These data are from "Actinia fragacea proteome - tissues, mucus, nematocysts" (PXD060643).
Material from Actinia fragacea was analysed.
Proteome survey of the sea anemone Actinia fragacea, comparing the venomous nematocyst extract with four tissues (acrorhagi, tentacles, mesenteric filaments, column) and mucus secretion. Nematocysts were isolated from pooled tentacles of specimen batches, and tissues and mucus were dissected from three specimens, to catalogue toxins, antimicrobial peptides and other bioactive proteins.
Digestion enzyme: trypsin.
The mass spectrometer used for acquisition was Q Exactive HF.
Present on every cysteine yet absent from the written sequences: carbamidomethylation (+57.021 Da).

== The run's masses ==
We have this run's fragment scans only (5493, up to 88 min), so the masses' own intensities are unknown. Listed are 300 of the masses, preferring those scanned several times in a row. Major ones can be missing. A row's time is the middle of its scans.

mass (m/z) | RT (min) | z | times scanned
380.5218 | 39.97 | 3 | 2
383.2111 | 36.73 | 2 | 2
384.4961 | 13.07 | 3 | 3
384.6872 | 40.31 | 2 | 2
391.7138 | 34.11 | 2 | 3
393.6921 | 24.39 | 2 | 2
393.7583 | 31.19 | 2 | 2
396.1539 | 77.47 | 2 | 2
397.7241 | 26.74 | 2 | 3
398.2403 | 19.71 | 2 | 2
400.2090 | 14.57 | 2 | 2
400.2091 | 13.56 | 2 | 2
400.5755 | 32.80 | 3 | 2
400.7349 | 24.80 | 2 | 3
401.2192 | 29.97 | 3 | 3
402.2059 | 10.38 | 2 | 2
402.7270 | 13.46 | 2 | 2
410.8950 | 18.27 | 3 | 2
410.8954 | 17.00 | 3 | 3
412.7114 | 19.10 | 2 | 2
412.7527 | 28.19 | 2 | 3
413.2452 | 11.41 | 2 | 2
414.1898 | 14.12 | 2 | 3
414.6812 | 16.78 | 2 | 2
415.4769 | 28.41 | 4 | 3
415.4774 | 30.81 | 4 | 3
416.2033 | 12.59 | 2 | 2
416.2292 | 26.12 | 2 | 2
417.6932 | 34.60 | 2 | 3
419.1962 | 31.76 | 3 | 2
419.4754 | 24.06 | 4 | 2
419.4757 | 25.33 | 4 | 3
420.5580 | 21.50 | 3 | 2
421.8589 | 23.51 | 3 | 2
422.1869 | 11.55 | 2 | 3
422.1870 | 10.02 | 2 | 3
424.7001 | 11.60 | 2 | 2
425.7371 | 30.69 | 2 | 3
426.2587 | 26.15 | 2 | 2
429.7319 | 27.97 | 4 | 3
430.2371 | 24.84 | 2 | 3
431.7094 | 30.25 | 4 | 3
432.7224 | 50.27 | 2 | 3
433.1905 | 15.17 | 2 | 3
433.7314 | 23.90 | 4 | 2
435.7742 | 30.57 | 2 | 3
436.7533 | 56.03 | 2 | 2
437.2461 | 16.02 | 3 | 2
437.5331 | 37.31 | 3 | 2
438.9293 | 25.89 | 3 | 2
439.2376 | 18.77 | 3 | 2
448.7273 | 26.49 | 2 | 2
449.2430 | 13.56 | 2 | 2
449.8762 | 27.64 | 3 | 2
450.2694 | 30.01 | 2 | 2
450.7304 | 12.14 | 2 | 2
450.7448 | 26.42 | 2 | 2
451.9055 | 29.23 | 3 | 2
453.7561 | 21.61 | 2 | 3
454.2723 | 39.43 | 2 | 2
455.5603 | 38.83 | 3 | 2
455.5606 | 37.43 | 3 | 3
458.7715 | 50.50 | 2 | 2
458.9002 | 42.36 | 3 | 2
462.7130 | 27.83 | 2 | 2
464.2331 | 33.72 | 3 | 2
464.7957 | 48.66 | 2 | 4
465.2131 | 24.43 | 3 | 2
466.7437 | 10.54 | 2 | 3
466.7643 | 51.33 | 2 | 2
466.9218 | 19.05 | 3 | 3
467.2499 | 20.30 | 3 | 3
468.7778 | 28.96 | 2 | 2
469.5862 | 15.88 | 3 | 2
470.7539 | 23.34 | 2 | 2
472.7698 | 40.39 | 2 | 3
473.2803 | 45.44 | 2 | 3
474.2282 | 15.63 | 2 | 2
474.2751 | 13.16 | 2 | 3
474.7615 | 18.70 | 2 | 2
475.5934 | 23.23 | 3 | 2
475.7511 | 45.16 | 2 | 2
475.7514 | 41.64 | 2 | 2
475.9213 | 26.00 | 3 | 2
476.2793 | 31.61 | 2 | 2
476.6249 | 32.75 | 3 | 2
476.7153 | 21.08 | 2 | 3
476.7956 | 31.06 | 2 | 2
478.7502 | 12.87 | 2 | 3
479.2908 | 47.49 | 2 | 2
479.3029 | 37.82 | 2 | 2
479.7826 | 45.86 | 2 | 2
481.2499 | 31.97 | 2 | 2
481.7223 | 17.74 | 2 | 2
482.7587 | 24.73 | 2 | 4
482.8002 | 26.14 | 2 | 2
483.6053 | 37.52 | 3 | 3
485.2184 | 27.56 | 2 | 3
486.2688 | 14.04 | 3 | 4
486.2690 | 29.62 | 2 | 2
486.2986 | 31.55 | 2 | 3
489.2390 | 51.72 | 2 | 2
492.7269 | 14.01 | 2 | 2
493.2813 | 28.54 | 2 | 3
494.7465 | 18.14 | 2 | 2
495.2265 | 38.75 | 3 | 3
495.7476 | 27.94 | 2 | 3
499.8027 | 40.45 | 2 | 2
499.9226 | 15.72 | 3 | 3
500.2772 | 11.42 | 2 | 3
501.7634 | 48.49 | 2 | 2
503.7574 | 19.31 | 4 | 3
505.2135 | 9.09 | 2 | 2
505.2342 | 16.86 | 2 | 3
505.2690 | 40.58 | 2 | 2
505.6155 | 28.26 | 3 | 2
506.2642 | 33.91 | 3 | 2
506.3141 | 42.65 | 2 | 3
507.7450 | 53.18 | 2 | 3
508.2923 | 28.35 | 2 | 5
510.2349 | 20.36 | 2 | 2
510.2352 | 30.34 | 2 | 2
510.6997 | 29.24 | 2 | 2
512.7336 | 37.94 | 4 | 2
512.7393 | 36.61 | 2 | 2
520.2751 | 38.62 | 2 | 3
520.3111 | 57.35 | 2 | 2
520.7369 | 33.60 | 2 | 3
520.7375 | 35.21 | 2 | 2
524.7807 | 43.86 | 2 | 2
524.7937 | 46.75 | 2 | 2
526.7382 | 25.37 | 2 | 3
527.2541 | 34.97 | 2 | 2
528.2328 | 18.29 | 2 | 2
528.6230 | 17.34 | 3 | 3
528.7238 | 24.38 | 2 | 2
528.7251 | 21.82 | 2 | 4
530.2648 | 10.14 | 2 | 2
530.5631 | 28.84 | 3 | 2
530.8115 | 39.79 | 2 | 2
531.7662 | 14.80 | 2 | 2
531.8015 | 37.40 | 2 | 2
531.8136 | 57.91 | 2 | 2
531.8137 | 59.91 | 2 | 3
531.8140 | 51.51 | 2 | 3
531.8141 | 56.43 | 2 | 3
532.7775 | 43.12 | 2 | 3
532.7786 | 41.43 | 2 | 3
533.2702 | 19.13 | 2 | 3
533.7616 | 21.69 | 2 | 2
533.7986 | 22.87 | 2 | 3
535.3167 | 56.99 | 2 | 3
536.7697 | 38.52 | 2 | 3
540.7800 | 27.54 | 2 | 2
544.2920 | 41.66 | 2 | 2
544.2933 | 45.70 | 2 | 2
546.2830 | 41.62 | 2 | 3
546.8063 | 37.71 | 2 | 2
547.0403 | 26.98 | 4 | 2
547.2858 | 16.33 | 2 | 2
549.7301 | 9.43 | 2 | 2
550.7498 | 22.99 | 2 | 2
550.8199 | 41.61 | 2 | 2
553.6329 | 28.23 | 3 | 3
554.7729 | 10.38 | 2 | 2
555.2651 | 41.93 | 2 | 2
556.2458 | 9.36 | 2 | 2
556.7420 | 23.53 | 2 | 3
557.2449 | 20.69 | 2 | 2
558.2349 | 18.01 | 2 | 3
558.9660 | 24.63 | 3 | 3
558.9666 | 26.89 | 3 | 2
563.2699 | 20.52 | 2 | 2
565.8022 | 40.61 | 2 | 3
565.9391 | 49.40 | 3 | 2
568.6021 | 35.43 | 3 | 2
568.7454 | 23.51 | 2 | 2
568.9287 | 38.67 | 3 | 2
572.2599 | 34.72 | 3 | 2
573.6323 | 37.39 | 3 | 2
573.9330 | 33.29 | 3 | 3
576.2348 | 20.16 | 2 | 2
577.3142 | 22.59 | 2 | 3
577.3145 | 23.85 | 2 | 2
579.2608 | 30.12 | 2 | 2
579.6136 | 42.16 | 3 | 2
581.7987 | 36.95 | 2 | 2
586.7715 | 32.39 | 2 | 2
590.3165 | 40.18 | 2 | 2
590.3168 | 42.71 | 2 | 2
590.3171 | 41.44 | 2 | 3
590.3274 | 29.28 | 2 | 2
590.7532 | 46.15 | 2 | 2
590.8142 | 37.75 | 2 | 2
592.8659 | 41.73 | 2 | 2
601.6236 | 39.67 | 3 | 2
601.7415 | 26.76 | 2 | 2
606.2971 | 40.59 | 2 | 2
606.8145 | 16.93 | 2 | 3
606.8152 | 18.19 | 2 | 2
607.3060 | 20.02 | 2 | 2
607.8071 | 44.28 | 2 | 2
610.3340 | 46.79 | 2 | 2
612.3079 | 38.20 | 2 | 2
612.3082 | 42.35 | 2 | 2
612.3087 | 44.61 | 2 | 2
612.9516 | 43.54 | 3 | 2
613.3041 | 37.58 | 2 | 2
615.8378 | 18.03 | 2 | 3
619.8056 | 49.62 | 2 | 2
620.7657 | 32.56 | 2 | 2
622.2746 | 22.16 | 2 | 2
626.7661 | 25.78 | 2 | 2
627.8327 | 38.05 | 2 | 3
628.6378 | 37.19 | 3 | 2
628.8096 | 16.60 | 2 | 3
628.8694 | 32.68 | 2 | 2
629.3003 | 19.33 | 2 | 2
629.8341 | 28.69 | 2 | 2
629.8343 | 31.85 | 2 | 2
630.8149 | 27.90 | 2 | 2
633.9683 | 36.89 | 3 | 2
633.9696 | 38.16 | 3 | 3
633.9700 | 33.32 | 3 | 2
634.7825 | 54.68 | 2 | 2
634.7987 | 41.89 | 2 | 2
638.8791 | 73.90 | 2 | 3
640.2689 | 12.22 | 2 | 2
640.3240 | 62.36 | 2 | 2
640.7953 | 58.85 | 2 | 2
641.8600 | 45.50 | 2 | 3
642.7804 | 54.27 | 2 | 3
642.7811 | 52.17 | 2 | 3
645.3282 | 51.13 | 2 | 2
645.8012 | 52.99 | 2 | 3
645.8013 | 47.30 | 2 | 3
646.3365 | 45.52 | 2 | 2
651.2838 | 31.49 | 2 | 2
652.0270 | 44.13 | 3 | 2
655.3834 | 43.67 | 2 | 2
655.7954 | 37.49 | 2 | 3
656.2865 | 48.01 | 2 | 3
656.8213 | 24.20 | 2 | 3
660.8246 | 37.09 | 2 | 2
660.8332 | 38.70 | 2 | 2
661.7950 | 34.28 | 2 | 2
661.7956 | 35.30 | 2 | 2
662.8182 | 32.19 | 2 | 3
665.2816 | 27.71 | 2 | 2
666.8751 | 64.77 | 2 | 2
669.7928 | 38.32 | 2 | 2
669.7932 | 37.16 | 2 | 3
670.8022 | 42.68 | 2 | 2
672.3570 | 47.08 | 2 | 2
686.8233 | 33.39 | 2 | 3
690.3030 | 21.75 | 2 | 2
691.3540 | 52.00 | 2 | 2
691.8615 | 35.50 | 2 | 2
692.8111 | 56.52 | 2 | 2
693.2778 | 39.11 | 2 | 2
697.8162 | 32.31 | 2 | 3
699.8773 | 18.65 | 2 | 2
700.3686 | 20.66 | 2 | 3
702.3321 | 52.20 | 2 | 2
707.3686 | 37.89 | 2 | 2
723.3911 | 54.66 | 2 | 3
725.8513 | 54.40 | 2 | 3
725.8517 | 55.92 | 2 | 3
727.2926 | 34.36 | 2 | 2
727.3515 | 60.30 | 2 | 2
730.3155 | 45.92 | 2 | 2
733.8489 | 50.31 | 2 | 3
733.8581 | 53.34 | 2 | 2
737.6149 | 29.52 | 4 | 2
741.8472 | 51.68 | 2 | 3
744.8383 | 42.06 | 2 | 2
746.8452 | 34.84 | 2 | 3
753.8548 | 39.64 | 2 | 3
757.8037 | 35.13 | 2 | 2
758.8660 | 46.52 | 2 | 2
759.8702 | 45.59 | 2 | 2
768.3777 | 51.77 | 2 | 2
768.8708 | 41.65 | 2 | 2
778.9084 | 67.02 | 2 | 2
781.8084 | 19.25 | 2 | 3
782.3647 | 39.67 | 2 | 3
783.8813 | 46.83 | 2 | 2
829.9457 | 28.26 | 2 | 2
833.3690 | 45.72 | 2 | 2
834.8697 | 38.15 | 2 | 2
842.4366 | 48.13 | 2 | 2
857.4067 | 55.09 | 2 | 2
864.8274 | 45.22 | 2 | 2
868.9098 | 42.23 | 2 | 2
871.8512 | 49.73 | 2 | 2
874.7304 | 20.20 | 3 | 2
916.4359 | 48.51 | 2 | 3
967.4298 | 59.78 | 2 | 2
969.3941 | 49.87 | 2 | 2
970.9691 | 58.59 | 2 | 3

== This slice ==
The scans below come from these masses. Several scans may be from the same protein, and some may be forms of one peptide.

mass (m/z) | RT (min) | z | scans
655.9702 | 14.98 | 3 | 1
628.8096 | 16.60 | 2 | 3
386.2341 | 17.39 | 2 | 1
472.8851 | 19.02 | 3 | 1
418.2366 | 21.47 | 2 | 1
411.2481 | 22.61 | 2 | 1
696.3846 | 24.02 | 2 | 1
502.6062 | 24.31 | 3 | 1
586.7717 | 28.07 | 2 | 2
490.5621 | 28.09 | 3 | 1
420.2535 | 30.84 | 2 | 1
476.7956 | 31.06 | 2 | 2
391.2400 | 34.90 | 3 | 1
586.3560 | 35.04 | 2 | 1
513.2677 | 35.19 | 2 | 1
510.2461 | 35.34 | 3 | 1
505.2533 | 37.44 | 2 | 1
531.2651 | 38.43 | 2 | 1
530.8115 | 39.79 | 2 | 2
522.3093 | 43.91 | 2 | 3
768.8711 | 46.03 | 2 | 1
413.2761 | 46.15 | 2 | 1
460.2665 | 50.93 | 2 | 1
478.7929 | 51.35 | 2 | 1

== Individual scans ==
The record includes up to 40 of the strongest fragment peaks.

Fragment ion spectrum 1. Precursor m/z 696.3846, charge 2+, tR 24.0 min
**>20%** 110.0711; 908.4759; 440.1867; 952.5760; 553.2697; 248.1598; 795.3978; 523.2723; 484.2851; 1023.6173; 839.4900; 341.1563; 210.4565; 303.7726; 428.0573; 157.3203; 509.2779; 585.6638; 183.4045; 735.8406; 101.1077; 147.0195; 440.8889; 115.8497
Fragment annotation: 248.1598 y2 +TK, 484.2851 y4 +HV, 839.4900 y7 +LEI, 952.5760 y8 +I, 1023.6173 y9 +A, 440.1867 b5, 553.2697 b6 +I, 795.3978 b8 +LE, 908.4759 b9 +I, 523.2723 b10^2 +H, 101.1077 imm(K), 110.0711 imm(H)
Shortlist:
1. SSGHAILEIHVTK (prob. 99%)
From: DELTA-actitoxin-Afr1a (B9W5G6, Actinia fragacea)

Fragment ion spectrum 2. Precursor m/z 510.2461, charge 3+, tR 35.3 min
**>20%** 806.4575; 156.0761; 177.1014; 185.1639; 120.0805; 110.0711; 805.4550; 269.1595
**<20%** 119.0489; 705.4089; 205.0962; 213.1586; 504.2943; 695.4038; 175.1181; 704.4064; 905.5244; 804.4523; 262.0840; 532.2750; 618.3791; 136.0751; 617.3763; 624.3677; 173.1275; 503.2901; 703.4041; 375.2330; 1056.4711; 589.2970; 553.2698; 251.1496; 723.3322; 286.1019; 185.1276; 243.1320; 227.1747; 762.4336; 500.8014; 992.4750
Fragment annotation: 156.0761 y1 +H, 269.1595 y2 +I, 624.3677 y5 +ILE, 695.4038 y6 +A, 532.2750 y10^2, 589.2970 y11^2 +N, 205.0962 b2 +GF, 251.1496 y2-H2O, 177.1014 a2, 185.1276 internal AI, 227.1747 internal IL, 243.1320 internal LE, 262.0840 internal M[Oxidation]N, 110.0711 imm(H), 120.0805 imm(F)
Shortlist:
1. GFM[Oxidation]NSSGHAILEIH (prob. 99%)
From: DELTA-actitoxin-Afr1a (B9W5G6, Actinia fragacea)

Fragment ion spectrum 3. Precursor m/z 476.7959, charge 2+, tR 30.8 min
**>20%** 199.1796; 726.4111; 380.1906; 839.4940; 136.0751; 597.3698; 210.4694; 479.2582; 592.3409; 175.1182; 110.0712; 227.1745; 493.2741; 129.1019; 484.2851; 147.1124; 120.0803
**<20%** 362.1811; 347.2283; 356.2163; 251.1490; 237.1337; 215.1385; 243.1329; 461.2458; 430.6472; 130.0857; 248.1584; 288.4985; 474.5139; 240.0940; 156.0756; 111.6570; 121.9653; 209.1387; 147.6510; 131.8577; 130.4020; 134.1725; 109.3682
Against scan 1, this peptide measures about 439.18 Da lighter. Recurring here: that scan's y2, y4 and y7. Shifted by that mass: scan 1's b8 to 356.2163 (b3 here).
Fragment annotation: 147.1124 y1 +K, 248.1584 y2 +T, 347.2283 y3 +V, 484.2851 y4 +H, 597.3698 y5 +I, 726.4111 y6 +E, 839.4940 y7 +L, 227.1745 b2 +IL, 356.2163 b3 +E, 129.1019 y1-H2O, 130.0857 y1-NH3, 199.1796 a2, 209.1387 internal HV-CO, 215.1385 internal LE-CO, 237.1337 internal HV, 243.1329 internal LE, 251.1490 internal IH, 362.1811 internal EIH-H2O, 380.1906 internal EIH, 479.2582 internal EIHV, 493.2741 internal LEIH, 110.0712 imm(H)
Shortlist:
1. ILEIHVTK (prob. 99%)
From: DELTA-actitoxin-Afr1a (B9W5G6, Actinia fragacea)

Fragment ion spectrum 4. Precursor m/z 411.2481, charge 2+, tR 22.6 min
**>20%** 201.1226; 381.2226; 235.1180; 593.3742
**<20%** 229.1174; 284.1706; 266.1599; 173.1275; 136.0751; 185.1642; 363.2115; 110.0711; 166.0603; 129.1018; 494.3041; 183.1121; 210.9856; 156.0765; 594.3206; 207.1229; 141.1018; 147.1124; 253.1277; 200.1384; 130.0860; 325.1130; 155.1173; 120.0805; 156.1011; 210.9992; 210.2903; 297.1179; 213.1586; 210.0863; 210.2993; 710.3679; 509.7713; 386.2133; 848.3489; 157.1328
Fragment annotation: 147.1124 y1 +K, 284.1706 y2 +H, 381.2226 y3 +P, 494.3041 y4 +L, 593.3742 y5 +V, 229.1174 b2 +DI, 129.1018 y1-H2O, 130.0860 y1-NH3, 266.1599 y2-H2O, 363.2115 y3-H2O, 201.1226 a2, 185.1642 internal IV-CO, 207.1229 internal PH-CO, 213.1586 internal IV, 235.1180 internal PH, 110.0711 imm(H)
Shortlist:
1. DIVLPHK (prob. 99%)
From: DELTA-actitoxin-Afr1a (B9W5G6, Actinia fragacea)

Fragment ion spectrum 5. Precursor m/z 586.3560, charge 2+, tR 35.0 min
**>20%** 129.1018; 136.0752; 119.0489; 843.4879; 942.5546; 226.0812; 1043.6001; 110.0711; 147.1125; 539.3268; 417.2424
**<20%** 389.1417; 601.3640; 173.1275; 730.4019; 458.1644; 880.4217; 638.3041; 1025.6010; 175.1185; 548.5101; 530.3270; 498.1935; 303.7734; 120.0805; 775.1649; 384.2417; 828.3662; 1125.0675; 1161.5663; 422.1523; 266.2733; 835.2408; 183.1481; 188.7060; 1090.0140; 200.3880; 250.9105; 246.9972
Fragment annotation: 147.1125 y1 +K, 417.2424 y4 +GNV, 530.3270 y5 +L, 601.3640 y6 +A, 730.4019 y7 +E, 843.4879 y8 +L, 942.5546 y9 +V, 1043.6001 y10 +T, 1025.6010 b10, 129.1018 y1-H2O
Shortlist:
1. KTVLEALGNVK (prob. 99%)
From: DELTA-actitoxin-Afr1a (B9W5G6, Actinia fragacea)

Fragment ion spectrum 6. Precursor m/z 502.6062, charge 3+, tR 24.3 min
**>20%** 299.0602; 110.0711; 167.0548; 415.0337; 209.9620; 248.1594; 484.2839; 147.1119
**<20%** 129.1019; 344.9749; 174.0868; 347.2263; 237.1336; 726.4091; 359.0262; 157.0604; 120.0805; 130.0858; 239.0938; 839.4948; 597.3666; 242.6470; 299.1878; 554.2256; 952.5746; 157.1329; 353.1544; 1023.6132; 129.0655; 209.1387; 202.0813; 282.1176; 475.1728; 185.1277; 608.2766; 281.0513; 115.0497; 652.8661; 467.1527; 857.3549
Relative to scan 1, this peptide measures about 114.04 Da heavier. Recurring here: scan 1's y2, y4, y7, y8 and y9. Moved by the same mass: that scan's b5 to 554.2256 (b6 here).
Fragment annotation: 147.1119 y1 +K, 248.1594 y2 +T, 347.2263 y3 +V, 484.2839 y4 +H, 242.6470 y4^2, 597.3666 y5 +I, 299.1878 y5^2, 726.4091 y6 +E, 839.4948 y7 +L, 952.5746 y8 +I, 1023.6132 y9 +A, 652.8661 y12^2 +SGH, 202.0813 b2 +NS, 554.2256 b6, 129.1019 y1-H2O, 130.0858 y1-NH3, 174.0868 a2, 157.1329 internal AI-CO, 185.1277 internal AI, 209.1387 internal HV-CO, 237.1336 internal HV, 282.1176 internal SGH, 353.1544 internal SGHA, 110.0711 imm(H)
Shortlist:
1. NSSGHAILEIHVTK (prob. 99%)
From: DELTA-actitoxin-Afr1a (B9W5G6, Actinia fragacea)

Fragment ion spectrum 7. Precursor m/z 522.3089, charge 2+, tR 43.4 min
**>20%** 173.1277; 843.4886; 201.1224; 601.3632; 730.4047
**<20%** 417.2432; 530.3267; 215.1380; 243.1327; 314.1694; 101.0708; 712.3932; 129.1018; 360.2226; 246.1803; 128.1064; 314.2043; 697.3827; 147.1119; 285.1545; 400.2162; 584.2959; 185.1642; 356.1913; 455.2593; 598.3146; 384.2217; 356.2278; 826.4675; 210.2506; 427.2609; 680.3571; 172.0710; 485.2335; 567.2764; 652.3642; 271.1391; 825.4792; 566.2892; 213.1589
Compared with scan 5, the neutral mass is about 128.09 Da lighter. Recurring here: scan 5's y1, y4, y5, y6, y7 and y8.
Fragment annotation: 147.1119 y1 +K, 246.1803 y2 +V, 360.2226 y3 +N, 417.2432 y4 +G, 530.3267 y5 +L, 601.3632 y6 +A, 730.4047 y7 +E, 843.4886 y8 +L, 201.1224 b2 +TV, 314.2043 b3 +L, 129.1018 y1-H2O, 400.2162 y4-NH3, 712.3932 y7-H2O, 825.4792 y8-H2O, 826.4675 y8-NH3, 173.1277 a2, 172.0710 internal GN, 185.1642 internal VL-CO, 213.1589 internal VL, 215.1380 internal LE-CO, 243.1327 internal LE, 271.1391 internal GNV, 285.1545 internal LGN, 314.1694 internal LEA, 356.1913 internal ALGN, 384.2217 internal LGNV
Shortlist:
1. TVLEALGNVK (prob. 99%)
From: DELTA-actitoxin-Afr1a (B9W5G6, Actinia fragacea)

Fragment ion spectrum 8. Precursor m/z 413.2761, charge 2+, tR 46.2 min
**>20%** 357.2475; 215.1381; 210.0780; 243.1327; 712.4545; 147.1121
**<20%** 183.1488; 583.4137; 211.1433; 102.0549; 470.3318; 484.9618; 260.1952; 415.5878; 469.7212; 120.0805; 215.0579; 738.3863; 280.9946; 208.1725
Fragment annotation: 147.1121 y1 +K, 260.1952 y2 +L, 357.2475 y3 +P, 470.3318 y4 +I, 583.4137 y5 +I, 712.4545 y6 +E, 243.1327 b2 +IE, 215.1381 a2, 183.1488 internal IP-CO, 211.1433 internal IP, 102.0549 imm(E)
Shortlist:
1. IEIIPLK (prob. 98%)
From: Heat shock protein HSP 90-alpha-like (LOC116301725, A0A6P8IJR4, Actinia tenebrosa)

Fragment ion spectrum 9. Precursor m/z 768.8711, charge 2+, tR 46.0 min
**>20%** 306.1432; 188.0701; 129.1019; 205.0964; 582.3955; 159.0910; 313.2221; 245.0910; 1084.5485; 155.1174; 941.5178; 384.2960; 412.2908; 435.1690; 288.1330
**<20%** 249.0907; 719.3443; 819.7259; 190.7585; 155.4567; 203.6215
Fragment annotation: 205.0964 y1 +W, 306.1432 y2 +T, 313.2221 b3 +KIA, 412.2908 b4 +V, 582.3955 b6 +GI, 288.1330 y2-H2O, 435.1690 y3-H2O, 384.2960 a4, 249.0907 internal M[Oxidation]T, 159.0910 imm(W)
Shortlist:
1. KIAVGIDNESGM[Oxidation]TW (prob. 90%)
From: a variant or close relative of DELTA-actitoxin-Afr1a (B9W5G6, Actinia fragacea)

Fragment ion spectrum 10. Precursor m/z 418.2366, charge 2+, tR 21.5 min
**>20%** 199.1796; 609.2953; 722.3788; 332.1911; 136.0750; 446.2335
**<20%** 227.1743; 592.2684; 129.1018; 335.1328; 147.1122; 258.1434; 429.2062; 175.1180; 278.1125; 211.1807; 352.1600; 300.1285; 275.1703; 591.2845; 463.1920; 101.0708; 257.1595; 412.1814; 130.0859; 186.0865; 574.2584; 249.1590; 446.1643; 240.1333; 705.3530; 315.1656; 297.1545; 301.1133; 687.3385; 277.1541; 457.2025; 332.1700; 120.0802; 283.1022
Fragment annotation: 147.1122 y1 +K, 275.1703 y2 +Q, 332.1911 y3 +G, 446.2335 y4 +N, 609.2953 y5 +Y, 722.3788 y6 +L, 227.1743 b2 +LL, 129.1018 y1-H2O, 130.0859 y1-NH3, 257.1595 y2-H2O, 258.1434 y2-NH3, 315.1656 y3-NH3, 429.2062 y4-NH3, 592.2684 y5-NH3, 705.3530 y6-NH3, 199.1796 a2, 186.0865 internal GQ, 249.1590 internal LY-CO, 277.1541 internal LY, 278.1125 internal YN, 300.1285 internal NGQ, 335.1328 internal YNG, 463.1920 internal YNGQ, 101.0708 imm(Q), 136.0750 imm(Y)
Shortlist:
1. LLYNGQK (prob. 99%)
From: DELTA-actitoxin-Afr1a (B9W5G6, Actinia fragacea)

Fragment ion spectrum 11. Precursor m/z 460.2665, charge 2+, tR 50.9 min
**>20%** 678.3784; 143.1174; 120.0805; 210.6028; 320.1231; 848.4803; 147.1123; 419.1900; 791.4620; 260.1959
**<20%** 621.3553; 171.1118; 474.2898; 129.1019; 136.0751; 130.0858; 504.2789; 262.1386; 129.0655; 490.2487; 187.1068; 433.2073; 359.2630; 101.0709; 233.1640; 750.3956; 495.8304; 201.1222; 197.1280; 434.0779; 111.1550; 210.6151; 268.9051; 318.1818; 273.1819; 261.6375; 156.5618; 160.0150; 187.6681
Fragment annotation: 147.1123 y1 +K, 260.1959 y2 +L, 359.2630 y3 +V, 474.2898 y4 +D, 621.3553 y5 +F, 678.3784 y6 +G, 791.4620 y7 +L, 848.4803 y8 +G, 129.0655 b2 +AG, 129.1019 y1-H2O, 130.0858 y1-NH3, 101.0709 a2, 143.1174 internal GL-CO, 171.1118 internal GL, 318.1818 internal LGF, 320.1231 internal GFD, 419.1900 internal GFDV, 433.2073 internal LGFD, 120.0805 imm(F)
Shortlist:
1. AGLGFDVLK (prob. 99%)
From: DELTA-actitoxin-Afr1a (B9W5G6, Actinia fragacea)

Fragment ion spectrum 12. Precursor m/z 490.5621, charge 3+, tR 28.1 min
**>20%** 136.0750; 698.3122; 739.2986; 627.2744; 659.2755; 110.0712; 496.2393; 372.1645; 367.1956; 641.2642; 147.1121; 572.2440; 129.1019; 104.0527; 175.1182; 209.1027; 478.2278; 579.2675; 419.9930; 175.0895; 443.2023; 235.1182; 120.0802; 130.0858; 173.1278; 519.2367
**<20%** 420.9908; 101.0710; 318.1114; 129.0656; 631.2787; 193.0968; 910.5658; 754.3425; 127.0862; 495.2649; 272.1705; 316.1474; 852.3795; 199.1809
Fragment annotation: 147.1121 y1 +K, 367.1956 y3 +GY, 496.2393 y4 +E, 627.2744 y5 +M, 698.3122 y6 +A, 372.1645 b3 +AYH, 443.2023 b4 +A, 572.2440 b5 +E, 659.2755 b6 +S, 129.1019 y1-H2O, 130.0858 y1-NH3, 478.2278 y4-H2O, 641.2642 b6-H2O, 754.3425 b7-H2O, 631.2787 a6, 209.1027 internal HA, 318.1114 internal MEG, 104.0527 imm(M), 110.0712 imm(H), 136.0750 imm(Y)
Shortlist:
1. AYHAESIAMEGYK (prob. 99%)
From: Cysteine and glycine-rich protein 1-like (LOC116306377, A0A6P8IYN5, Actinia tenebrosa)

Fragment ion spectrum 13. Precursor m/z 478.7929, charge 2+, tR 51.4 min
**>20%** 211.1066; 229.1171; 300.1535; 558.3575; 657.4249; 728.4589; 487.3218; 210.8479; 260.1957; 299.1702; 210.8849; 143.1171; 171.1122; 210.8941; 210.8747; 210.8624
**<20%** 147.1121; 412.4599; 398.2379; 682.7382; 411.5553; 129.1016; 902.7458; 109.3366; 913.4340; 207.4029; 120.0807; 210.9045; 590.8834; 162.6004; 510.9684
Fragment annotation: 147.1121 y1 +K, 260.1957 y2 +I, 487.3218 y5 +GAV, 558.3575 y6 +A, 657.4249 y7 +V, 728.4589 y8 +A, 229.1171 b2 +[Acetyl]-SV, 300.1535 b3 +A, 129.1016 y1-H2O, 211.1066 b2-H2O, 143.1171 internal VA-CO, 171.1122 internal VA, 299.1702 internal AVAG
Shortlist:
1. [Acetyl]-SVAVAGAVIK (prob. 99%)
From: DELTA-actitoxin-Afr1d (P0DUW9, Actinia fragacea)

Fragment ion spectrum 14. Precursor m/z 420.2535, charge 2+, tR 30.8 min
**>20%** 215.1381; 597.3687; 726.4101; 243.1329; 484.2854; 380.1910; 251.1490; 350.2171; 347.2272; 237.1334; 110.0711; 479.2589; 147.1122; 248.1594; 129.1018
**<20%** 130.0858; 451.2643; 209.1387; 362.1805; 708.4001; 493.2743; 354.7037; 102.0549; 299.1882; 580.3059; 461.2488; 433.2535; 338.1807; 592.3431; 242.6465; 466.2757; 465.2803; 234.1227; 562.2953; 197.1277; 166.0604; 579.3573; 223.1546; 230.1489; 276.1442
Against scan 3, the neutral mass is about 113.08 Da lighter. Shared peaks include scan 3's y1, y2, y3, y4, y5 and y6. Shifted by that mass: that scan's b3 to 243.1329 (b2 here).
Fragment annotation: 147.1122 y1 +K, 248.1594 y2 +T, 347.2272 y3 +V, 484.2854 y4 +H, 242.6465 y4^2, 597.3687 y5 +I, 299.1882 y5^2, 726.4101 y6 +E, 243.1329 b2 +LE, 493.2743 b4 +IH, 592.3431 b5 +V, 129.1018 y1-H2O, 130.0858 y1-NH3, 230.1489 y2-H2O, 466.2757 y4-H2O, 579.3573 y5-H2O, 708.4001 y6-H2O, 354.7037 y6-H2O^2, 215.1381 a2, 465.2803 a4, 209.1387 internal HV-CO, 223.1546 internal IH-CO, 237.1334 internal HV, 251.1490 internal IH, 338.1807 internal HVT, 350.2171 internal IHV, 362.1805 internal EIH-H2O, 380.1910 internal EIH, 451.2643 internal IHVT, 479.2589 internal EIHV, 102.0549 imm(E), 110.0711 imm(H)
Shortlist:
1. LEIHVTK (prob. 99%)
From: DELTA-actitoxin-Afr1a (B9W5G6, Actinia fragacea)

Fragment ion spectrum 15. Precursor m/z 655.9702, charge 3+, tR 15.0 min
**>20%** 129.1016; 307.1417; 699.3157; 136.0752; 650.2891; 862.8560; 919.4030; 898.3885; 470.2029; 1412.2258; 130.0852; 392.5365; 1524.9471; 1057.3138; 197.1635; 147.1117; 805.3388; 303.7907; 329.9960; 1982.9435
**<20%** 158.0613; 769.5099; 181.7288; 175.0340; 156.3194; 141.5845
Fragment annotation: 147.1117 y1 +K, 307.1417 y2 +C, 470.2029 y3 +Y, 898.3885 y7, 805.3388 y14^2, 862.8560 y15^2 +D, 919.4030 y16^2 +L, 699.3157 b13^2, 129.1016 y1-H2O, 130.0852 y1-NH3, 650.2891 prec-NH3^3, 136.0752 imm(Y)
Shortlist:
1. KLDSTNANSHEGE[Methyl]VYCK (prob. 45%)
2. KLDSTNANSHE[Methyl]GEVYCK (prob. 45%)
From: Cysteine and glycine-rich protein 1-like (LOC116306377, A0A6P8IYN5, Actinia tenebrosa)

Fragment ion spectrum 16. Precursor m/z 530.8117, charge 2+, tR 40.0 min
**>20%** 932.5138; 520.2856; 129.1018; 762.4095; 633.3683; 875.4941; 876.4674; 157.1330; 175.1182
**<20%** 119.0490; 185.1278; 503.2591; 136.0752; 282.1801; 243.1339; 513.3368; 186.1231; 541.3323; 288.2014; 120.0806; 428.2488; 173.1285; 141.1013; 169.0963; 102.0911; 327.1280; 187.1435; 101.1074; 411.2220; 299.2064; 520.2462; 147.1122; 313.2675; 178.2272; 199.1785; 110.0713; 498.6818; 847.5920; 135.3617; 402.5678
Fragment annotation: 175.1182 y1 +R, 520.2856 y4 +PTF, 633.3683 y5 +I, 762.4095 y6 +E, 875.4941 y7 +L, 932.5138 y8 +G, 186.1231 b2 +KG, 299.2064 b3 +L, 428.2488 b4 +E, 541.3323 b5 +I, 503.2591 y4-NH3, 169.0963 b2-NH3, 282.1801 b3-NH3, 411.2220 b4-NH3, 101.1074 a1, 513.3368 a5, 243.1339 internal LE, 120.0806 imm(F)
Shortlist:
1. KGLEIPTFR (prob. 99%)
From: Uncharacterized protein LOC116300735 (LOC116300735, A0A6P8IFK0, Actinia tenebrosa)

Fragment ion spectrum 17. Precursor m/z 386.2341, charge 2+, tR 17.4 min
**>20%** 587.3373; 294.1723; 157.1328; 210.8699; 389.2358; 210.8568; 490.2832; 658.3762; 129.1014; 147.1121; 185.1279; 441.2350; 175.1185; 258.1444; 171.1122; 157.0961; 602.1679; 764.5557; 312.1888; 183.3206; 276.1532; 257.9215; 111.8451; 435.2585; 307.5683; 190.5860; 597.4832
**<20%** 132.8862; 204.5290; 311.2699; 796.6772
Fragment annotation: none made
Shortlist: none found

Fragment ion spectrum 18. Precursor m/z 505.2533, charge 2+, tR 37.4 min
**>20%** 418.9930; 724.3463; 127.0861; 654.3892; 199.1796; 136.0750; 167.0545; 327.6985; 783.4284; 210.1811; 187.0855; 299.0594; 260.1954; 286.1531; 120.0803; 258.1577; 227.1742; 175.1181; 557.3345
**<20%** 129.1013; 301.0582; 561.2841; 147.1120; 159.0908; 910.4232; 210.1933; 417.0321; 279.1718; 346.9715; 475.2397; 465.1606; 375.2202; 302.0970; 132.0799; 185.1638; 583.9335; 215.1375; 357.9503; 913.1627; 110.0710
Fragment annotation: 147.1120 y1 +K, 260.1954 y2 +L, 375.2202 y3 +D, 561.2841 y5 +GE, 724.3463 y6 +Y, 910.4232 y7 +W, 286.1531 b2 +VW, 129.1013 y1-H2O, 258.1577 a2, 302.0970 internal GED, 465.1606 internal YGED, 136.0750 imm(Y), 159.0908 imm(W)
Shortlist:
1. VWYGEDLK (prob. 99%)
From: Uncharacterized protein LOC116296830 (LOC116296830, A0A6P8I7W4, Actinia tenebrosa)

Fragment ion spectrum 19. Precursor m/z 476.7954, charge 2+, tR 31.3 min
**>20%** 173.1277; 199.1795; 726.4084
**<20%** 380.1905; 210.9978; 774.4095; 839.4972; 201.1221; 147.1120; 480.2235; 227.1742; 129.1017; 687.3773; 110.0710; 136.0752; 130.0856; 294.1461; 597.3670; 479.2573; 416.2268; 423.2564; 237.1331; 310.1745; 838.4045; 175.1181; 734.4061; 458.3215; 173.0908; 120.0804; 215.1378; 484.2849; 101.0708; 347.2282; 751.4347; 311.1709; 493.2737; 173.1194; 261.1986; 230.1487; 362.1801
Same precursor as scan 3. Recurring here: scan 3's b2, y1, y3, y4, y5, y6 and y7.
Fragment annotation: 147.1120 y1 +K, 347.2282 y3 +VT, 484.2849 y4 +H, 597.3670 y5 +I, 726.4084 y6 +E, 839.4972 y7 +L, 227.1742 b2 +IL, 129.1017 y1-H2O, 130.0856 y1-NH3, 230.1487 y2-H2O, 199.1795 a2, 362.1801 internal EIH-H2O, 380.1905 internal EIH, 479.2573 internal EIHV, 493.2737 internal LEIH, 110.0710 imm(H)
Shortlist:
1. ILEIHVTK (prob. 99%)
From: DELTA-actitoxin-Afr1a (B9W5G6, Actinia fragacea)

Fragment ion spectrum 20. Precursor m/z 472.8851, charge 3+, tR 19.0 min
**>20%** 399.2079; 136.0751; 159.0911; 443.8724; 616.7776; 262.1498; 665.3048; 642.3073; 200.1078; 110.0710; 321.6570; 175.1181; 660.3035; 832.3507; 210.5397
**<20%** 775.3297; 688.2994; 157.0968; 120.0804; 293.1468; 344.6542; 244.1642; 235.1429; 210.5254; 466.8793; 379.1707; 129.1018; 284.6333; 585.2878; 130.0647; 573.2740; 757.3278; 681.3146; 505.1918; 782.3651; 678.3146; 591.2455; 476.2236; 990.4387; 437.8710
Fragment annotation: 175.1181 y1 +R, 262.1498 y2 +S, 399.2079 y3 +H, 200.1078 y3^2, 585.2878 y4 +W, 293.1468 y4^2, 642.3073 y5 +G, 321.6570 y5^2, 757.3278 y6 +N[Deamidated], 379.1707 y6^2, 616.7776 y10^2, 665.3048 y11^2 +P, 443.8724 y11^3, 660.3035 b6, 775.3297 b7 +N[Deamidated], 832.3507 b8 +G, 284.6333 y4-NH3^2, 157.0968 a2, 466.8793 prec-H2O^3, 476.2236 internal FRGD, 573.2740 internal PFRGD, 688.2994 internal PFRGDN[Deamidated], 110.0710 imm(H), 120.0804 imm(F), 159.0911 imm(W)
Shortlist:
1. SPFRGDN[Deamidated]GWHSR (prob. 99%)
From: DELTA-actitoxin-Afr1a (B9W5G6, Actinia fragacea)

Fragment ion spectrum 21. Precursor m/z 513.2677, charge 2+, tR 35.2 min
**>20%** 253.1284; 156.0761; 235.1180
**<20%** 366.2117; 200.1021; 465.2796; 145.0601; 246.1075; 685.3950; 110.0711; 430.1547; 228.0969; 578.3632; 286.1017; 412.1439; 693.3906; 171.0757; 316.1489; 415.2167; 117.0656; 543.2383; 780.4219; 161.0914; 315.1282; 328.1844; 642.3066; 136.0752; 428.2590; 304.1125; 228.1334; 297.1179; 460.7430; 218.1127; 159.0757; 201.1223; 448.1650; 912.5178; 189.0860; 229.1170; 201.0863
Fragment annotation: 156.0761 y1 +H, 253.1284 y2 +P, 366.2117 y3 +L, 465.2796 y4 +V, 578.3632 y5 +I, 693.3906 y6 +D, 780.4219 y7 +S, 145.0601 b2 +SG, 246.1075 b3 +T, 448.1650 b5 +SD, 235.1180 y2-H2O, 460.7430 y9-H2O^2, 228.0969 b3-H2O, 315.1282 b4-H2O, 430.1547 b5-H2O, 543.2383 b6-H2O, 642.3066 b7-H2O, 117.0656 a2, 218.1127 a3, 159.0757 internal GT, 161.0914 internal TS-CO, 171.0757 internal TS-H2O, 189.0860 internal TS, 201.1223 internal DI-CO, 229.1170 internal DI, 286.1017 internal TSD-H2O, 304.1125 internal TSD, 316.1489 internal SDI, 328.1844 internal DIV, 415.2167 internal SDIV, 110.0711 imm(H)
Shortlist:
1. SGTSDIVLPH (prob. 99%)
From: DELTA-actitoxin-Afr1a (B9W5G6, Actinia fragacea)

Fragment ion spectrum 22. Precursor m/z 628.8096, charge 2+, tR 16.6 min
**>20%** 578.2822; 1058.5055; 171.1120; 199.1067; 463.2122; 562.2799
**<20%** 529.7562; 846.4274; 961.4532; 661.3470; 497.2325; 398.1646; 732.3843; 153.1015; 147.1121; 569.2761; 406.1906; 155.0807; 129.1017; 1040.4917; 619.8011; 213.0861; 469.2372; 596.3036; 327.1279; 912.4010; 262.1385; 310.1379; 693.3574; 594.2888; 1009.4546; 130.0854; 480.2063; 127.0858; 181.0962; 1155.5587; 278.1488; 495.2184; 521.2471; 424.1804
Fragment annotation: none made
Shortlist: no reliable match

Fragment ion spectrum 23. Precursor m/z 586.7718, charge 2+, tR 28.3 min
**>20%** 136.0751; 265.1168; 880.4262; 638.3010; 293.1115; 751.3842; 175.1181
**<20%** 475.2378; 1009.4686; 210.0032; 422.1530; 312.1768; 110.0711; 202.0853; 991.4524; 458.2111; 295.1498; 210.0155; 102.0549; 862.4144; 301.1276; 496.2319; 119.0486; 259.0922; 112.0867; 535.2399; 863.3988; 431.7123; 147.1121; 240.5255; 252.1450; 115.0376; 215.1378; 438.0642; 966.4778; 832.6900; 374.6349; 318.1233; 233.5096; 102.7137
Fragment annotation: 175.1181 y1 +R, 312.1768 y2 +H, 475.2378 y3 +Y, 638.3010 y4 +Y, 751.3842 y5 +L, 880.4262 y6 +E, 1009.4686 y7 +E, 293.1115 b2 +YE, 422.1530 b3 +E, 535.2399 b4 +L, 295.1498 y2-NH3, 458.2111 y3-NH3, 862.4144 y6-H2O, 863.3988 y6-NH3, 431.7123 y6-H2O^2, 991.4524 y7-H2O, 496.2319 y7-H2O^2, 265.1168 a2, 259.0922 internal EE, 301.1276 internal YH, 102.0549 imm(E), 110.0711 imm(H), 112.0867 imm(R-NH3), 136.0751 imm(Y)
Shortlist:
1. YEELYYHR (prob. 99%)
From: DELTA-actitoxin-Afr1a (B9W5G6, Actinia fragacea)

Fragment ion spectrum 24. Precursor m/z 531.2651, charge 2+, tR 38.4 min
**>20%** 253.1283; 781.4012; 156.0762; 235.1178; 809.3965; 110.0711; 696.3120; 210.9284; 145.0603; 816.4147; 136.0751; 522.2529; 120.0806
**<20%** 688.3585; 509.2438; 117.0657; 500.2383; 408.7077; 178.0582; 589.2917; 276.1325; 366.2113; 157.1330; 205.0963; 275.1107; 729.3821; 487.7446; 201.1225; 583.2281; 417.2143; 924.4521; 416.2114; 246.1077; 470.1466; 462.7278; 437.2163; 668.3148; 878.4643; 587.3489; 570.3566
Fragment annotation: 688.3585 y5, 816.4147 y6 +Q, 408.7077 y6^2, 487.7446 y8^2 +GT, 145.0603 b2 +SG, 246.1077 b3 +T, 117.0657 a2, 522.2529 prec-H2O^2
Shortlist:
1. SGTQGNRWR (prob. 50%)
From: MAM and LDL-receptor class A domain-containing protein 2-like (LOC116297172, A0A6P8I808, Actinia tenebrosa), if the peptide is right

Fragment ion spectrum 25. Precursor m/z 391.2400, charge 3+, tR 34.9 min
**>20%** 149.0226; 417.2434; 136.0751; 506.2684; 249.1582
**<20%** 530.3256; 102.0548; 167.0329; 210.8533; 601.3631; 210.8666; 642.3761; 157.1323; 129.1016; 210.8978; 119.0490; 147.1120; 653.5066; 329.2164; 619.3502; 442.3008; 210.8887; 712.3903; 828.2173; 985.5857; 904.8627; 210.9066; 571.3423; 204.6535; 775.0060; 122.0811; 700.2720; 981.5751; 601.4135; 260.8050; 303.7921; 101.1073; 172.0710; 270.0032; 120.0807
The same neutral mass as scan 5, in a different charge state and at about the same time. Shared peaks include that scan's y1, y4, y5 and y6.
Fragment annotation: 147.1120 y1 +K, 417.2434 y4 +GNV, 530.3256 y5 +L, 601.3631 y6 +A, 329.2164 b3 +KTV, 442.3008 b4 +L, 571.3423 b5 +E, 642.3761 b6 +A, 129.1016 y1-H2O, 712.3903 y7-H2O, 101.1073 a1, 102.0548 imm(E)
Shortlist:
1. KTVLEALGNVK (prob. 99%)
From: DELTA-actitoxin-Afr1a (B9W5G6, Actinia fragacea)

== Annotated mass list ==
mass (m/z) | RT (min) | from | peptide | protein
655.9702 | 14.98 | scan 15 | KLDSTNANSHEGE[Methyl]VYCK (site uncertain) | Cysteine and glycine-rich protein 1-like (A0A6P8IYN5)
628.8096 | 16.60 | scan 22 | no label | -
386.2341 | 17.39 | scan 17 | no label | -
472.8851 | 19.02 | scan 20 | SPFRGDN[Deamidated]GWHSR | DELTA-actitoxin-Afr1a (B9W5G6)
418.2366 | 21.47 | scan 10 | LLYNGQK | DELTA-actitoxin-Afr1a (B9W5G6)
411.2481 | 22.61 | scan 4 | DIVLPHK | DELTA-actitoxin-Afr1a (B9W5G6)
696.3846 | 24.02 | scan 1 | SSGHAILEIHVTK | DELTA-actitoxin-Afr1a (B9W5G6)
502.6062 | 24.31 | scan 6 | NSSGHAILEIHVTK | DELTA-actitoxin-Afr1a (B9W5G6)
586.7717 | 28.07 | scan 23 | YEELYYHR | DELTA-actitoxin-Afr1a (B9W5G6)
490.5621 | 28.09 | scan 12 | AYHAESIAMEGYK | Cysteine and glycine-rich protein 1-like (A0A6P8IYN5)
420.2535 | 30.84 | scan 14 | LEIHVTK | DELTA-actitoxin-Afr1a (B9W5G6)
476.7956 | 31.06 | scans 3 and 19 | ILEIHVTK | DELTA-actitoxin-Afr1a (B9W5G6)
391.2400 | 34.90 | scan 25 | KTVLEALGNVK | DELTA-actitoxin-Afr1a (B9W5G6)
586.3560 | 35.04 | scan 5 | KTVLEALGNVK | DELTA-actitoxin-Afr1a (B9W5G6)
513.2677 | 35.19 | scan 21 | SGTSDIVLPH | DELTA-actitoxin-Afr1a (B9W5G6)
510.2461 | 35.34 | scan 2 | GFM[Oxidation]NSSGHAILEIH | DELTA-actitoxin-Afr1a (B9W5G6)
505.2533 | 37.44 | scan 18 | VWYGEDLK | Uncharacterized protein LOC116296830 (A0A6P8I7W4)
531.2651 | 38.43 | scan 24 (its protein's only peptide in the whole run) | SGTQGNRWR (uncertain) | MAM and LDL-receptor class A domain-containing protein 2-like (A0A6P8I808), if the peptide is right (rests on one peptide)
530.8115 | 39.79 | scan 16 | KGLEIPTFR | Uncharacterized protein LOC116300735 (A0A6P8IFK0)
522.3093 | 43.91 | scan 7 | TVLEALGNVK | DELTA-actitoxin-Afr1a (B9W5G6)
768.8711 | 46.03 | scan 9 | KIAVGIDNESGM[Oxidation]TW | a variant or close relative of DELTA-actitoxin-Afr1a (B9W5G6)
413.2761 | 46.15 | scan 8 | IEIIPLK | Heat shock protein HSP 90-alpha-like (A0A6P8IJR4)
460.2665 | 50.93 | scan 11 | AGLGFDVLK | DELTA-actitoxin-Afr1a (B9W5G6)
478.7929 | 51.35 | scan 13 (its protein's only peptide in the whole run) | [Acetyl]-SVAVAGAVIK | DELTA-actitoxin-Afr1d (P0DUW9) (rests on one peptide)

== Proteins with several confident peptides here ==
- Scans 1, 2, 3, 4, 5, 6, 7, 9, 10, 11, 14, 19, 20, 21, 23 and 25: 14 peptides of DELTA-actitoxin-Afr1a (B9W5G6, Actinia fragacea) or of its close relatives.
- Scans 12 and 15: 2 peptides of Cysteine and glycine-rich protein 1-like (LOC116306377, A0A6P8IYN5, Actinia tenebrosa). These scans cover residues 23-35 and 182-198 of its 223 residues.